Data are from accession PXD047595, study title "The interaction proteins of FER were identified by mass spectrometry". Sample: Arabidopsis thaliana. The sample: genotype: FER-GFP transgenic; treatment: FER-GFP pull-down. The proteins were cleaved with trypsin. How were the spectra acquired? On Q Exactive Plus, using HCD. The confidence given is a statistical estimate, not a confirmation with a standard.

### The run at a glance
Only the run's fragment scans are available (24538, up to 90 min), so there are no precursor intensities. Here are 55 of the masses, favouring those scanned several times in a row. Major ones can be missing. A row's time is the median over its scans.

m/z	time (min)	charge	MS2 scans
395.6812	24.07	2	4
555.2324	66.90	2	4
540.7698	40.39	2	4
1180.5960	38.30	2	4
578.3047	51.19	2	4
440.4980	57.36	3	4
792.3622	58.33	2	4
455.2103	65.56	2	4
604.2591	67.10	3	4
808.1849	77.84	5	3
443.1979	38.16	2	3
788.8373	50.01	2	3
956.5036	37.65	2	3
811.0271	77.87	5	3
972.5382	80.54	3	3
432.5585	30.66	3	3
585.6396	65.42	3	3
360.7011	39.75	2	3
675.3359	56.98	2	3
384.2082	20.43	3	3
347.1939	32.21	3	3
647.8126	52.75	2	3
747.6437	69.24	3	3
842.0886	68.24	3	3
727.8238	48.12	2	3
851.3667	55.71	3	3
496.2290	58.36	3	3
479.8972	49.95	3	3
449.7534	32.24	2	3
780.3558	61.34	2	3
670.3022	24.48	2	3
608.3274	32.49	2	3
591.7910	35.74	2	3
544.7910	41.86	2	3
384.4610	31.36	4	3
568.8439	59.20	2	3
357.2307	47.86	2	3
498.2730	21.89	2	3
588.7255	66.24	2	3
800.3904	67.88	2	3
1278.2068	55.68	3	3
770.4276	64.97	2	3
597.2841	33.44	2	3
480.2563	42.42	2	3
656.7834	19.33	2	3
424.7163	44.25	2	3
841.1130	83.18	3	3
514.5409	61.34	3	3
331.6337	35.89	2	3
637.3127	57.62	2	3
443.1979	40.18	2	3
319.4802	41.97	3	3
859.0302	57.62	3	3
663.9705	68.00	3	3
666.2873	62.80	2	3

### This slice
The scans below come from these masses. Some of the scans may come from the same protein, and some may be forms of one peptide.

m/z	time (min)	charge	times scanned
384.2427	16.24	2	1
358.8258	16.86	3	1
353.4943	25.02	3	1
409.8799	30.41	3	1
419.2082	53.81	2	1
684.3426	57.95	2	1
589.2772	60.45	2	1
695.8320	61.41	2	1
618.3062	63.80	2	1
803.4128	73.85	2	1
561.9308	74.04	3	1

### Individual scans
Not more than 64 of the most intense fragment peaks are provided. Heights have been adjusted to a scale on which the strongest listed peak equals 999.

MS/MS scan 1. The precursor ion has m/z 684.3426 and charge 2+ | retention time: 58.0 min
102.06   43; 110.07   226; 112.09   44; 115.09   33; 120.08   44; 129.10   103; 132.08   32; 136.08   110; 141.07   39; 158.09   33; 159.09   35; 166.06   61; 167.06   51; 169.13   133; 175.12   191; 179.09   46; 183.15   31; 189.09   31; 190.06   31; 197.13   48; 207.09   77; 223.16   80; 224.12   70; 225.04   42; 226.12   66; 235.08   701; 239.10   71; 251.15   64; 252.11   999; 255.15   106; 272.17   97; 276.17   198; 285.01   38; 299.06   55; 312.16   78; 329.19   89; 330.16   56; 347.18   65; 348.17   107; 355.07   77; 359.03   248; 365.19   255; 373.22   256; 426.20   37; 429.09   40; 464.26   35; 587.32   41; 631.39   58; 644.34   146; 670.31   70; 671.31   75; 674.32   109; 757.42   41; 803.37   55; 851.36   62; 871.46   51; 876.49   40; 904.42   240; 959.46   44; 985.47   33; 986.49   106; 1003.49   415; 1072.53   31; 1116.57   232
Ranking: {"NHIVTEWDTPR": "good"}
Source protein: Glycolate oxidase 2 (GLO2, Q9LRS0)
Ions assigned:
102.06   43 = imm. E; 110.07   226 = imm. H; 112.09   44 = imm. R-NH3; 115.09   33 = ?; 120.08   44 = ?; 129.10   103 = ?; 132.08   32 = ?; 136.08   110 = ?; 141.07   39 = ?; 158.09   33 = y1-NH3; 159.09   35 = imm. W; 166.06   61 = ?; 167.06   51 = ?; 169.13   133 = ?; 175.12   191 = y1; 179.09   46 = ?; 183.15   31 = ?; 189.09   31 = ?; 190.06   31 = ?; 197.13   48 = ?; 207.09   77 = ?; 223.16   80 = int HI-CO; 224.12   70 = a2; 225.04   42 = ?; 226.12   66 = ?; 235.08   701 = b2-NH3; 239.10   71 = ?; 251.15   64 = int HI; 252.11   999 = b2; 255.15   106 = y2-NH3; 272.17   97 = y2; 276.17   198 = ?; 285.01   38 = ?; 299.06   55 = ?; 312.16   78 = ?; 329.19   89 = ?; 330.16   56 = ?; 347.18   65 = b3-H2O; 348.17   107 = b3-NH3; 355.07   77 = ?; 359.03   248 = ?; 365.19   255 = b3; 373.22   256 = y3; 426.20   37 = ?; 429.09   40 = ?; 464.26   35 = b4; 587.32   41 = ?; 631.39   58 = ?; 644.34   146 = ?; 670.31   70 = ?; 671.31   75 = ?; 674.32   109 = y5; 757.42   41 = ?; 803.37   55 = y6; 851.36   62 = ?; 871.46   51 = ?; 876.49   40 = ?; 904.42   240 = y7; 959.46   44 = ?; 985.47   33 = y8-H2O; 986.49   106 = ?; 1003.49   415 = y8; 1072.53   31 = ?; 1116.57   232 = y9

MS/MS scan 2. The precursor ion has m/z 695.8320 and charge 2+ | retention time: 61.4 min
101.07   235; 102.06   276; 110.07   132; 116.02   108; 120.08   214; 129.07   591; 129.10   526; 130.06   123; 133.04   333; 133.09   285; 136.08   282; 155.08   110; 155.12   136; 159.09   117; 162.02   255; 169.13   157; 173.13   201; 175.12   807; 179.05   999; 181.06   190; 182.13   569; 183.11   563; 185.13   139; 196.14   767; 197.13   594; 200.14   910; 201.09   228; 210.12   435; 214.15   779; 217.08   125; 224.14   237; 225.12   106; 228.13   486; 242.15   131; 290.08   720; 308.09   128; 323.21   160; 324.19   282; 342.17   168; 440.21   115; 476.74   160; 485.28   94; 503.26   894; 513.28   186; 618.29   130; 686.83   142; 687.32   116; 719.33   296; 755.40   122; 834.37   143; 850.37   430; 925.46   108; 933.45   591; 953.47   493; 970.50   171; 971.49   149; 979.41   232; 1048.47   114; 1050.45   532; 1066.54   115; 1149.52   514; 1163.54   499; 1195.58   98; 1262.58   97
Ranking: {"QVIAEMTDGGVDR": "firm"}
Source protein: Alcohol dehydrogenase class-P (ADH1, P06525)
Ions assigned:
101.07   235 = a1; 102.06   276 = imm. E; 110.07   132 = ?; 116.02   108 = ?; 120.08   214 = ?; 129.07   591 = ?; 129.10   526 = ?; 130.06   123 = ?; 133.04   333 = ?; 133.09   285 = ?; 136.08   282 = ?; 155.08   110 = ?; 155.12   136 = ?; 159.09   117 = ?; 162.02   255 = ?; 169.13   157 = ?; 173.13   201 = ?; 175.12   807 = y1; 179.05   999 = ?; 181.06   190 = ?; 182.13   569 = ?; 183.11   563 = ?; 185.13   139 = ?; 196.14   767 = ?; 197.13   594 = ?; 200.14   910 = a2; 201.09   228 = ?; 210.12   435 = b2-H2O; 214.15   779 = ?; 217.08   125 = ?; 224.14   237 = ?; 225.12   106 = ?; 228.13   486 = b2; 242.15   131 = ?; 290.08   720 = ?; 308.09   128 = ?; 323.21   160 = b3-H2O; 324.19   282 = b3-NH3; 342.17   168 = ?; 440.21   115 = ?; 476.74   160 = ?; 485.28   94 = ?; 503.26   894 = y5; 513.28   186 = ?; 618.29   130 = y6; 686.83   142 = precursor-H2O++; 687.32   116 = precursor-NH3++; 719.33   296 = y7; 755.40   122 = ?; 834.37   143 = ?; 850.37   430 = y8; 925.46   108 = ?; 933.45   591 = ?; 953.47   493 = ?; 970.50   171 = ?; 971.49   149 = ?; 979.41   232 = y9; 1048.47   114 = ?; 1050.45   532 = y10; 1066.54   115 = ?; 1149.52   514 = ?; 1163.54   499 = y11; 1195.58   98 = ?; 1262.58   97 = ?

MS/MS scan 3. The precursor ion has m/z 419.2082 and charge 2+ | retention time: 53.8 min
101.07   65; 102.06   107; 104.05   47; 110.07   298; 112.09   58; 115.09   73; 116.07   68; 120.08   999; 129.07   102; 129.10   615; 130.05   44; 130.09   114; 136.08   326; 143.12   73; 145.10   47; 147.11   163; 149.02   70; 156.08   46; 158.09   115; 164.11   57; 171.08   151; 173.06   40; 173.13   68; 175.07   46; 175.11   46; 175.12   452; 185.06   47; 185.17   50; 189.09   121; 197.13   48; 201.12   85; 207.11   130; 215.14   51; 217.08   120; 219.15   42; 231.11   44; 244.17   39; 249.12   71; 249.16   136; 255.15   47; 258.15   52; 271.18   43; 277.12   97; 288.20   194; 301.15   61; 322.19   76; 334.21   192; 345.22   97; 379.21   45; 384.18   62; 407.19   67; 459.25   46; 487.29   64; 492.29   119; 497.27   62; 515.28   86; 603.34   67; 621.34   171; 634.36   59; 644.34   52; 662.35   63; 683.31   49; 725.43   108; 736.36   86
Ranking: {"TDGFELR": "good"}
Source protein: Root phototropism protein 3 (RPT3, Q9FMF5)
Ions assigned:
101.07   65 = ?; 102.06   107 = imm. E; 104.05   47 = ?; 110.07   298 = ?; 112.09   58 = imm. R-NH3; 115.09   73 = ?; 116.07   68 = ?; 120.08   999 = imm. F; 129.07   102 = ?; 129.10   615 = ?; 130.05   44 = ?; 130.09   114 = ?; 136.08   326 = ?; 143.12   73 = ?; 145.10   47 = ?; 147.11   163 = ?; 149.02   70 = ?; 156.08   46 = ?; 158.09   115 = y1-NH3; 164.11   57 = ?; 171.08   151 = ?; 173.06   40 = ?; 173.13   68 = ?; 175.07   46 = ?; 175.11   46 = ?; 175.12   452 = y1; 185.06   47 = ?; 185.17   50 = ?; 189.09   121 = a2; 197.13   48 = ?; 201.12   85 = ?; 207.11   130 = ?; 215.14   51 = ?; 217.08   120 = b2; 219.15   42 = ?; 231.11   44 = ?; 244.17   39 = ?; 249.12   71 = ?; 249.16   136 = ?; 255.15   47 = ?; 258.15   52 = ?; 271.18   43 = y2-NH3; 277.12   97 = ?; 288.20   194 = y2; 301.15   61 = ?; 322.19   76 = ?; 334.21   192 = ?; 345.22   97 = ?; 379.21   45 = ?; 384.18   62 = ?; 407.19   67 = ?; 459.25   46 = ?; 487.29   64 = ?; 492.29   119 = ?; 497.27   62 = ?; 515.28   86 = ?; 603.34   67 = ?; 621.34   171 = y5; 634.36   59 = ?; 644.34   52 = ?; 662.35   63 = ?; 683.31   49 = ?; 725.43   108 = ?; 736.36   86 = y6

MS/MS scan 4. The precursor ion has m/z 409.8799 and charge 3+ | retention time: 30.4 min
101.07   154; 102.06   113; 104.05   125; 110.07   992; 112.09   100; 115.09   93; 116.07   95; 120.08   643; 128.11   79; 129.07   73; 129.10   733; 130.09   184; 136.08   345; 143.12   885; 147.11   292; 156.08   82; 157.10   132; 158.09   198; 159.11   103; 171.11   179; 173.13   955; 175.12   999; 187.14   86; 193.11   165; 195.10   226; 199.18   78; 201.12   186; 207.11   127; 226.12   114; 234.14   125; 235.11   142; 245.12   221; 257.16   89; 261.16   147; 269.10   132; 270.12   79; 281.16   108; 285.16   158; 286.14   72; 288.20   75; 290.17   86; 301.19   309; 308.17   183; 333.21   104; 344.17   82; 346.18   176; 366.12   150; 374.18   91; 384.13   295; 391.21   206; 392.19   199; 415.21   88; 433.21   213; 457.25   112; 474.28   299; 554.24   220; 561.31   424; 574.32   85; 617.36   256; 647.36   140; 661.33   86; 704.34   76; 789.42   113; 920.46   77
Ranking: {"AVHMDISGNRK": "firm"}
Source protein: Small ribosomal subunit protein eS7x (RPS7C, Q8LD03)
Ions assigned:
101.07   154 = ?; 102.06   113 = ?; 104.05   125 = imm. M; 110.07   992 = imm. H; 112.09   100 = imm. R-NH3; 115.09   93 = ?; 116.07   95 = ?; 120.08   643 = ?; 128.11   79 = ?; 129.07   73 = ?; 129.10   733 = y1-H2O; 130.09   184 = y1-NH3; 136.08   345 = ?; 143.12   885 = a2; 147.11   292 = y1; 156.08   82 = ?; 157.10   132 = ?; 158.09   198 = ?; 159.11   103 = ?; 171.11   179 = b2; 173.13   955 = ?; 175.12   999 = ?; 187.14   86 = ?; 193.11   165 = ?; 195.10   226 = ?; 199.18   78 = ?; 201.12   186 = ?; 207.11   127 = ?; 226.12   114 = ?; 234.14   125 = ?; 235.11   142 = ?; 245.12   221 = ?; 257.16   89 = ?; 261.16   147 = ?; 269.10   132 = ?; 270.12   79 = ?; 281.16   108 = y5++; 285.16   158 = ?; 286.14   72 = ?; 288.20   75 = ?; 290.17   86 = b3-H2O; 301.19   309 = ?; 308.17   183 = b3; 333.21   104 = ?; 344.17   82 = ?; 346.18   176 = ?; 366.12   150 = ?; 374.18   91 = ?; 384.13   295 = int HMD; 391.21   206 = ?; 392.19   199 = ?; 415.21   88 = int SGNR; 433.21   213 = ?; 457.25   112 = y4-NH3; 474.28   299 = y4; 554.24   220 = b5; 561.31   424 = y5; 574.32   85 = ?; 617.36   256 = ?; 647.36   140 = ?; 661.33   86 = ?; 704.34   76 = ?; 789.42   113 = y7; 920.46   77 = y8

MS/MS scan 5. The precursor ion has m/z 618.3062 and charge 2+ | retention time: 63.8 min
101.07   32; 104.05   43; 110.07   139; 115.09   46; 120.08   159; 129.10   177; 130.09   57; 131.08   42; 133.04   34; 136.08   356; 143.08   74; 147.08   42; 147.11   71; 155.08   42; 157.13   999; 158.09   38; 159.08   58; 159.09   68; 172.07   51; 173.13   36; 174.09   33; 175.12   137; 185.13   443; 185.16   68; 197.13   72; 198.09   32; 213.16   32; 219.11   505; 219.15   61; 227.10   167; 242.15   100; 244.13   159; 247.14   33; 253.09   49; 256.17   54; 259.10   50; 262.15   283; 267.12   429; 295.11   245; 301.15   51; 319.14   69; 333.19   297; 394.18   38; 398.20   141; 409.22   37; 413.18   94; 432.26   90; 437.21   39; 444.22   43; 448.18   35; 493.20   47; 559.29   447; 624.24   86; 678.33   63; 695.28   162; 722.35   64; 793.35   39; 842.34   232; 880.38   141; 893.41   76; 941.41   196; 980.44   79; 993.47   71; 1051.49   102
Ranking: {"AIASGNYPEWK": "firm"}
Source protein: Catalase-3 (CAT3, Q42547)
Ions assigned:
101.07   32 = ?; 104.05   43 = ?; 110.07   139 = ?; 115.09   46 = ?; 120.08   159 = ?; 129.10   177 = y1-H2O; 130.09   57 = y1-NH3; 131.08   42 = ?; 133.04   34 = ?; 136.08   356 = imm. Y; 143.08   74 = ?; 147.08   42 = ?; 147.11   71 = y1; 155.08   42 = ?; 157.13   999 = a2; 158.09   38 = ?; 159.08   58 = ?; 159.09   68 = imm. W; 172.07   51 = ?; 173.13   36 = ?; 174.09   33 = ?; 175.12   137 = ?; 185.13   443 = b2; 185.16   68 = ?; 197.13   72 = ?; 198.09   32 = ?; 213.16   32 = ?; 219.11   505 = ?; 219.15   61 = ?; 227.10   167 = ?; 242.15   100 = ?; 244.13   159 = ?; 247.14   33 = ?; 253.09   49 = ?; 256.17   54 = b3; 259.10   50 = int SGN; 262.15   283 = ?; 267.12   429 = ?; 295.11   245 = ?; 301.15   51 = ?; 319.14   69 = ?; 333.19   297 = y2; 394.18   38 = ?; 398.20   141 = ?; 409.22   37 = ?; 413.18   94 = int PEW; 432.26   90 = ?; 437.21   39 = ?; 444.22   43 = y3-H2O; 448.18   35 = ?; 493.20   47 = ?; 559.29   447 = y4; 624.24   86 = ?; 678.33   63 = ?; 695.28   162 = ?; 722.35   64 = y5; 793.35   39 = ?; 842.34   232 = ?; 880.38   141 = ?; 893.41   76 = y7; 941.41   196 = ?; 980.44   79 = y8; 993.47   71 = ?; 1051.49   102 = y9

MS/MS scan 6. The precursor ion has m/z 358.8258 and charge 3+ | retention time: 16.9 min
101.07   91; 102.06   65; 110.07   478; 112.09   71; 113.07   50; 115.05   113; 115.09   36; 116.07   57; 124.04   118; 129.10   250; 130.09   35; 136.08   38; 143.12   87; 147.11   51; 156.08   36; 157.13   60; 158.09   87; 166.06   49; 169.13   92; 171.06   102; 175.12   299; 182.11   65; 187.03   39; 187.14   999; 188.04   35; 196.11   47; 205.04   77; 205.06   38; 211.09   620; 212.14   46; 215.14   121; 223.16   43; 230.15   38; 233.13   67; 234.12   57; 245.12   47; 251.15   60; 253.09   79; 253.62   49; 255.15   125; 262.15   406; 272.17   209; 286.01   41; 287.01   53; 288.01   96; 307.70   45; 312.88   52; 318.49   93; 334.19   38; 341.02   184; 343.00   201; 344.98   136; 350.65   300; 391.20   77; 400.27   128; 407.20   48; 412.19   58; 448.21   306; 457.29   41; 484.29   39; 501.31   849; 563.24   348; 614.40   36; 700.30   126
Ranking: {"GGM[Oxidation]IHDGESR": "firm"}
Source protein: Alcohol dehydrogenase class-P (ADH1, P06525)
Ions assigned:
101.07   91 = ?; 102.06   65 = imm. E; 110.07   478 = imm. H; 112.09   71 = imm. R-NH3; 113.07   50 = ?; 115.05   113 = b2; 115.09   36 = ?; 116.07   57 = ?; 124.04   118 = ?; 129.10   250 = ?; 130.09   35 = ?; 136.08   38 = ?; 143.12   87 = ?; 147.11   51 = ?; 156.08   36 = ?; 157.13   60 = ?; 158.09   87 = y1-NH3; 166.06   49 = ?; 169.13   92 = ?; 171.06   102 = ?; 175.12   299 = y1; 182.11   65 = ?; 187.03   39 = ?; 187.14   999 = ?; 188.04   35 = ?; 196.11   47 = ?; 205.04   77 = ?; 205.06   38 = ?; 211.09   620 = ?; 212.14   46 = ?; 215.14   121 = ?; 223.16   43 = ?; 230.15   38 = ?; 233.13   67 = ?; 234.12   57 = ?; 245.12   47 = y2-NH3; 251.15   60 = ?; 253.09   79 = ?; 253.62   49 = ?; 255.15   125 = ?; 262.15   406 = y2; 272.17   209 = ?; 286.01   41 = ?; 287.01   53 = ?; 288.01   96 = ?; 307.70   45 = ?; 312.88   52 = ?; 318.49   93 = ?; 334.19   38 = ?; 341.02   184 = ?; 343.00   201 = ?; 344.98   136 = ?; 350.65   300 = y6++; 391.20   77 = y3; 400.27   128 = ?; 407.20   48 = y7++; 412.19   58 = ?; 448.21   306 = y4; 457.29   41 = ?; 484.29   39 = ?; 501.31   849 = ?; 563.24   348 = y5; 614.40   36 = ?; 700.30   126 = y6

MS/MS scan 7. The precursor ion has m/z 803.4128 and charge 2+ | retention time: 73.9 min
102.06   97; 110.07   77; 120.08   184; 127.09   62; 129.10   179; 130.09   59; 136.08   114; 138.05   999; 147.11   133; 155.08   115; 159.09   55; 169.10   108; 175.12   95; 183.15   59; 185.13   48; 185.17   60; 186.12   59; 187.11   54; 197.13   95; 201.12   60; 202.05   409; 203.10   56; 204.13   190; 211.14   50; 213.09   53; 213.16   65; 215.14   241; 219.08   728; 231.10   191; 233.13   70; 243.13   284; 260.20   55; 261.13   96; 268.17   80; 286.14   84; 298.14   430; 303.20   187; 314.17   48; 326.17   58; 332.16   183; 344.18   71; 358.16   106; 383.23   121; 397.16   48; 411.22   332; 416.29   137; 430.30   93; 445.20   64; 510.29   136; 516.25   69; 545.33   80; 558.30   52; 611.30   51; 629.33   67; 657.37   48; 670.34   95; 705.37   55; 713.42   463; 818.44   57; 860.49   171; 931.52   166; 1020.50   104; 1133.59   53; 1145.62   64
Ranking: {"AM[Oxidation]LEDVAFPAEIVGK": "firm"}
Source protein: Small ribosomal subunit protein eS7x (RPS7C, Q8LD03)
Ions assigned:
102.06   97 = imm. E; 110.07   77 = ?; 120.08   184 = imm. F; 127.09   62 = ?; 129.10   179 = y1-H2O; 130.09   59 = y1-NH3; 136.08   114 = ?; 138.05   999 = ?; 147.11   133 = y1; 155.08   115 = b2-CH4SO; 159.09   55 = ?; 169.10   108 = ?; 175.12   95 = ?; 183.15   59 = ?; 185.13   48 = ?; 185.17   60 = ?; 186.12   59 = y2-H2O; 187.11   54 = y2-NH3; 197.13   95 = ?; 201.12   60 = ?; 202.05   409 = ?; 203.10   56 = ?; 204.13   190 = y2; 211.14   50 = ?; 213.09   53 = ?; 213.16   65 = ?; 215.14   241 = ?; 219.08   728 = b2; 231.10   191 = ?; 233.13   70 = ?; 243.13   284 = ?; 260.20   55 = ?; 261.13   96 = ?; 268.17   80 = b3-CH4SO; 286.14   84 = int DVA; 298.14   430 = int PAE; 303.20   187 = y3; 314.17   48 = int AEI; 326.17   58 = ?; 332.16   183 = b3; 344.18   71 = ?; 358.16   106 = int LED; 383.23   121 = ?; 397.16   48 = ?; 411.22   332 = int PAEI; 416.29   137 = y4; 430.30   93 = ?; 445.20   64 = int FPAE; 510.29   136 = int PAEIV; 516.25   69 = ?; 545.33   80 = y5; 558.30   52 = ?; 611.30   51 = b6-CH4SO; 629.33   67 = ?; 657.37   48 = ?; 670.34   95 = ?; 705.37   55 = ?; 713.42   463 = y7; 818.44   57 = ?; 860.49   171 = y8; 931.52   166 = y9; 1020.50   104 = ?; 1133.59   53 = ?; 1145.62   64 = y11

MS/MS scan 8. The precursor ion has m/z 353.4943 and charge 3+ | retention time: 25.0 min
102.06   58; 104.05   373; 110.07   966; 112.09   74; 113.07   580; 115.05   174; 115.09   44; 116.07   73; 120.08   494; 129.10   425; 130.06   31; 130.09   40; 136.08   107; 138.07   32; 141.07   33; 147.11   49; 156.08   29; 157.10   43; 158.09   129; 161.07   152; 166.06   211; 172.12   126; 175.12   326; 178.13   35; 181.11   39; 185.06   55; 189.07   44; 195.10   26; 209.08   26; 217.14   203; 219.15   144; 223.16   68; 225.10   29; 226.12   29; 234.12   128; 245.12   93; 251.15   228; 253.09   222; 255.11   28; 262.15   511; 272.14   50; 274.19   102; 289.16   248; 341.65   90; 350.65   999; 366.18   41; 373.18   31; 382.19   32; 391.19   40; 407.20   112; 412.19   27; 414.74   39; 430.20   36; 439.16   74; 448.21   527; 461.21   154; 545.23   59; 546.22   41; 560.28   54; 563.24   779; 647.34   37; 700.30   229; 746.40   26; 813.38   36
Against scan 6, the neutral mass is about 15.99 Da lighter. The peaks in common include scan 6's y1, y2, y3, y4, y5, y6, y6++ and y7++.
Ranking: {"GGMIHDGESR": "firm"}
Source protein: Alcohol dehydrogenase class-P (ADH1, P06525)
Ions assigned:
102.06   58 = imm. E; 104.05   373 = imm. M; 110.07   966 = imm. H; 112.09   74 = imm. R-NH3; 113.07   580 = ?; 115.05   174 = b2; 115.09   44 = ?; 116.07   73 = ?; 120.08   494 = ?; 129.10   425 = ?; 130.06   31 = ?; 130.09   40 = ?; 136.08   107 = ?; 138.07   32 = ?; 141.07   33 = ?; 147.11   49 = ?; 156.08   29 = ?; 157.10   43 = ?; 158.09   129 = y1-NH3; 161.07   152 = int GM-CO; 166.06   211 = ?; 172.12   126 = ?; 175.12   326 = y1; 178.13   35 = ?; 181.11   39 = ?; 185.06   55 = ?; 189.07   44 = int GM; 195.10   26 = ?; 209.08   26 = ?; 217.14   203 = ?; 219.15   144 = ?; 223.16   68 = int IH-CO; 225.10   29 = int HD-CO; 226.12   29 = ?; 234.12   128 = ?; 245.12   93 = y2-NH3; 251.15   228 = int IH; 253.09   222 = int HD; 255.11   28 = ?; 262.15   511 = y2; 272.14   50 = ?; 274.19   102 = ?; 289.16   248 = ?; 341.65   90 = y6-H2O++; 350.65   999 = y6++; 366.18   41 = int IHD; 373.18   31 = y3-H2O; 382.19   32 = int MIH; 391.19   40 = y3; 407.20   112 = y7++; 412.19   27 = ?; 414.74   39 = ?; 430.20   36 = y4-H2O; 439.16   74 = int HDGE; 448.21   527 = y4; 461.21   154 = ?; 545.23   59 = y5-H2O; 546.22   41 = ?; 560.28   54 = ?; 563.24   779 = y5; 647.34   37 = ?; 700.30   229 = y6; 746.40   26 = ?; 813.38   36 = y7

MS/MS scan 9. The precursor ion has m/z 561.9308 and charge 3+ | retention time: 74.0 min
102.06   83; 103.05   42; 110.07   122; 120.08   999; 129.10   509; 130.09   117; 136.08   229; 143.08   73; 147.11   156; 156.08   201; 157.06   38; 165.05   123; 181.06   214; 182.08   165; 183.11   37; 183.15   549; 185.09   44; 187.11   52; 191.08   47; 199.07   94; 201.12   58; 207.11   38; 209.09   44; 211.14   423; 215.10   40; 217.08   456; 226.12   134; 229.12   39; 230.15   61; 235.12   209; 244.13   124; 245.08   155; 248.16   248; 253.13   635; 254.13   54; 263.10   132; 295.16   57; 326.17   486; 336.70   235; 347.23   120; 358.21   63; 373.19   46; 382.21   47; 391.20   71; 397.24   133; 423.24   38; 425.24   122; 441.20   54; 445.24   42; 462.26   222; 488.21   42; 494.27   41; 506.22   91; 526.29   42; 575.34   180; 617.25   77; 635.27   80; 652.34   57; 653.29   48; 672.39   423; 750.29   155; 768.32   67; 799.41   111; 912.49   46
Ranking: {"DEDKFDFDPLDVTK": "firm"}
Source protein: Catalase-3 (CAT3, Q42547) (or a close relative)
Ions assigned:
102.06   83 = imm. E; 103.05   42 = ?; 110.07   122 = ?; 120.08   999 = imm. F; 129.10   509 = y1-H2O; 130.09   117 = y1-NH3; 136.08   229 = ?; 143.08   73 = ?; 147.11   156 = y1; 156.08   201 = ?; 157.06   38 = ?; 165.05   123 = ?; 181.06   214 = ?; 182.08   165 = ?; 183.11   37 = ?; 183.15   549 = ?; 185.09   44 = ?; 187.11   52 = ?; 191.08   47 = ?; 199.07   94 = ?; 201.12   58 = ?; 207.11   38 = ?; 209.09   44 = ?; 211.14   423 = ?; 215.10   40 = ?; 217.08   456 = a2; 226.12   134 = ?; 229.12   39 = ?; 230.15   61 = y2-H2O; 235.12   209 = ?; 244.13   124 = ?; 245.08   155 = b2; 248.16   248 = y2; 253.13   635 = ?; 254.13   54 = ?; 263.10   132 = ?; 295.16   57 = ?; 326.17   486 = int DPL; 336.70   235 = y6++; 347.23   120 = y3; 358.21   63 = ?; 373.19   46 = ?; 382.21   47 = ?; 391.20   71 = int DKF; 397.24   133 = ?; 423.24   38 = ?; 425.24   122 = int PLDV; 441.20   54 = int DPLD; 445.24   42 = ?; 462.26   222 = y4; 488.21   42 = ?; 494.27   41 = ?; 506.22   91 = int DKFD; 526.29   42 = int PLDVT; 575.34   180 = y5; 617.25   77 = b5-H2O; 635.27   80 = b5; 652.34   57 = ?; 653.29   48 = ?; 672.39   423 = y6; 750.29   155 = b6; 768.32   67 = ?; 799.41   111 = ?; 912.49   46 = ?

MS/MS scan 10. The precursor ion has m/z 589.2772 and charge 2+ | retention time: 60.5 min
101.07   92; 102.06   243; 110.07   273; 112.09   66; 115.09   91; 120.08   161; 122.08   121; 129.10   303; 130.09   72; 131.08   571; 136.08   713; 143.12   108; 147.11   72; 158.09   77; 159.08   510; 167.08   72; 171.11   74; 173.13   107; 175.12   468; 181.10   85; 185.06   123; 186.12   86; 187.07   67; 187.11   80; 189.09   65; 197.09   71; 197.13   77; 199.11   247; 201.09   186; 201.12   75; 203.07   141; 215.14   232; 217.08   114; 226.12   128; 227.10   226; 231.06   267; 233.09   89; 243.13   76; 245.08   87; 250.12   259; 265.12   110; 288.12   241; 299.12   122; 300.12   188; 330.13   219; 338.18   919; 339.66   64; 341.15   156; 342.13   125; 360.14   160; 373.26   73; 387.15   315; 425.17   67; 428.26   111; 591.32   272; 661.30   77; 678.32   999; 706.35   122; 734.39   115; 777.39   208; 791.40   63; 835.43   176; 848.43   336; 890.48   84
Ranking: {"DDVGIPQDYR": "firm"}
Source protein: Catalase-3 (CAT3, Q42547)
Ions assigned:
101.07   92 = imm. Q; 102.06   243 = ?; 110.07   273 = ?; 112.09   66 = imm. R-NH3; 115.09   91 = ?; 120.08   161 = ?; 122.08   121 = ?; 129.10   303 = ?; 130.09   72 = ?; 131.08   571 = ?; 136.08   713 = imm. Y; 143.12   108 = ?; 147.11   72 = ?; 158.09   77 = y1-NH3; 159.08   510 = ?; 167.08   72 = ?; 171.11   74 = ?; 173.13   107 = ?; 175.12   468 = y1; 181.10   85 = ?; 185.06   123 = ?; 186.12   86 = ?; 187.07   67 = ?; 187.11   80 = ?; 189.09   65 = ?; 197.09   71 = ?; 197.13   77 = ?; 199.11   247 = ?; 201.09   186 = ?; 201.12   75 = ?; 203.07   141 = a2; 215.14   232 = ?; 217.08   114 = ?; 226.12   128 = ?; 227.10   226 = ?; 231.06   267 = b2; 233.09   89 = ?; 243.13   76 = ?; 245.08   87 = ?; 250.12   259 = ?; 265.12   110 = ?; 288.12   241 = ?; 299.12   122 = ?; 300.12   188 = ?; 330.13   219 = b3; 338.18   919 = y2; 339.66   64 = y5++; 341.15   156 = int PQD; 342.13   125 = ?; 360.14   160 = ?; 373.26   73 = ?; 387.15   315 = b4; 425.17   67 = ?; 428.26   111 = ?; 591.32   272 = ?; 661.30   77 = y5-NH3; 678.32   999 = y5; 706.35   122 = ?; 734.39   115 = ?; 777.39   208 = ?; 791.40   63 = y6; 835.43   176 = ?; 848.43   336 = y7; 890.48   84 = ?

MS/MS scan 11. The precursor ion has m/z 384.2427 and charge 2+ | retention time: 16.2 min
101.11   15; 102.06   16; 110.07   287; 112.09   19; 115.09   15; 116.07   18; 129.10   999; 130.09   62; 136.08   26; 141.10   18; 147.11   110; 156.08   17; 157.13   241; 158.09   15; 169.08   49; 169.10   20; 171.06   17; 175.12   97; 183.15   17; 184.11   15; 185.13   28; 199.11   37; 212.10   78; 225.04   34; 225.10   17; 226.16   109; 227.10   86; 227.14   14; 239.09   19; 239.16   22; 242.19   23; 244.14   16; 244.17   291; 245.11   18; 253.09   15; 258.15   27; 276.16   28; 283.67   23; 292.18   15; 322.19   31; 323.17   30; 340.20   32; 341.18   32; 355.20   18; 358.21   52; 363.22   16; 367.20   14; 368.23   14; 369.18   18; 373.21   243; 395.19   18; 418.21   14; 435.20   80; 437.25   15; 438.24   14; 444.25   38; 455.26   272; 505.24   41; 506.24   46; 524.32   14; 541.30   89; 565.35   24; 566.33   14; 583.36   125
Ranking: {"ALKPNPK": "firm"}
Source protein: Catalase-3 (CAT3, Q42547) (or a close relative)
Ions assigned:
101.11   15 = imm. K; 102.06   16 = ?; 110.07   287 = ?; 112.09   19 = ?; 115.09   15 = ?; 116.07   18 = ?; 129.10   999 = y1-H2O; 130.09   62 = y1-NH3; 136.08   26 = ?; 141.10   18 = ?; 147.11   110 = y1; 156.08   17 = ?; 157.13   241 = a2; 158.09   15 = ?; 169.08   49 = ?; 169.10   20 = ?; 171.06   17 = ?; 175.12   97 = ?; 183.15   17 = ?; 184.11   15 = ?; 185.13   28 = b2; 199.11   37 = ?; 212.10   78 = ?; 225.04   34 = ?; 225.10   17 = ?; 226.16   109 = y2-H2O; 227.10   86 = ?; 227.14   14 = y2-NH3; 239.09   19 = ?; 239.16   22 = ?; 242.19   23 = ?; 244.14   16 = ?; 244.17   291 = y2; 245.11   18 = ?; 253.09   15 = ?; 258.15   27 = ?; 276.16   28 = ?; 283.67   23 = y5-NH3++; 292.18   15 = y5++; 322.19   31 = ?; 323.17   30 = ?; 340.20   32 = y3-H2O; 341.18   32 = y3-NH3; 355.20   18 = ?; 358.21   52 = y3; 363.22   16 = ?; 367.20   14 = ?; 368.23   14 = ?; 369.18   18 = ?; 373.21   243 = ?; 395.19   18 = ?; 418.21   14 = ?; 435.20   80 = ?; 437.25   15 = y4-H2O; 438.24   14 = y4-NH3; 444.25   38 = ?; 455.26   272 = y4; 505.24   41 = ?; 506.24   46 = ?; 524.32   14 = b5; 541.30   89 = ?; 565.35   24 = ?; 566.33   14 = y5-NH3; 583.36   125 = y5

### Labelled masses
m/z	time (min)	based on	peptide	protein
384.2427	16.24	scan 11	ALKPNPK	CAT3 (or a close relative)
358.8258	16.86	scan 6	GGM[Oxidation]IHDGESR	ADH1
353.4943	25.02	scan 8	GGMIHDGESR	ADH1
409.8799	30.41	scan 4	AVHMDISGNRK	RPS7C
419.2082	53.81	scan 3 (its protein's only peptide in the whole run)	TDGFELR	RPT3 (rests on one peptide)
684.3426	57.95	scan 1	NHIVTEWDTPR	GLO2
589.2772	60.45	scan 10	DDVGIPQDYR	CAT3
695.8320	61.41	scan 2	QVIAEMTDGGVDR	ADH1
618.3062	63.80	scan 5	AIASGNYPEWK	CAT3
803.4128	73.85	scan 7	AM[Oxidation]LEDVAFPAEIVGK	RPS7C
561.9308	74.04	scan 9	DEDKFDFDPLDVTK	CAT3 (or a close relative)

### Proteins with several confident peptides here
- Scans 2, 6 and 8: 2 peptides of Alcohol dehydrogenase class-P (ADH1, P06525). These scans cover residues 123-132 and 255-267 of its 379 residues.
- Scans 4 and 7: 2 peptides of Small ribosomal subunit protein eS7x (RPS7C, Q8LD03). These scans cover residues 49-59 and 125-139 of its 190 residues.
- Scans 5, 9, 10 and 11: 4 peptides of Catalase-3 (CAT3, Q42547). These scans cover residues 157-163, 191-200, 258-268 and 278-291 of its 492 residues. 2 of the peptides could also come from a close relative.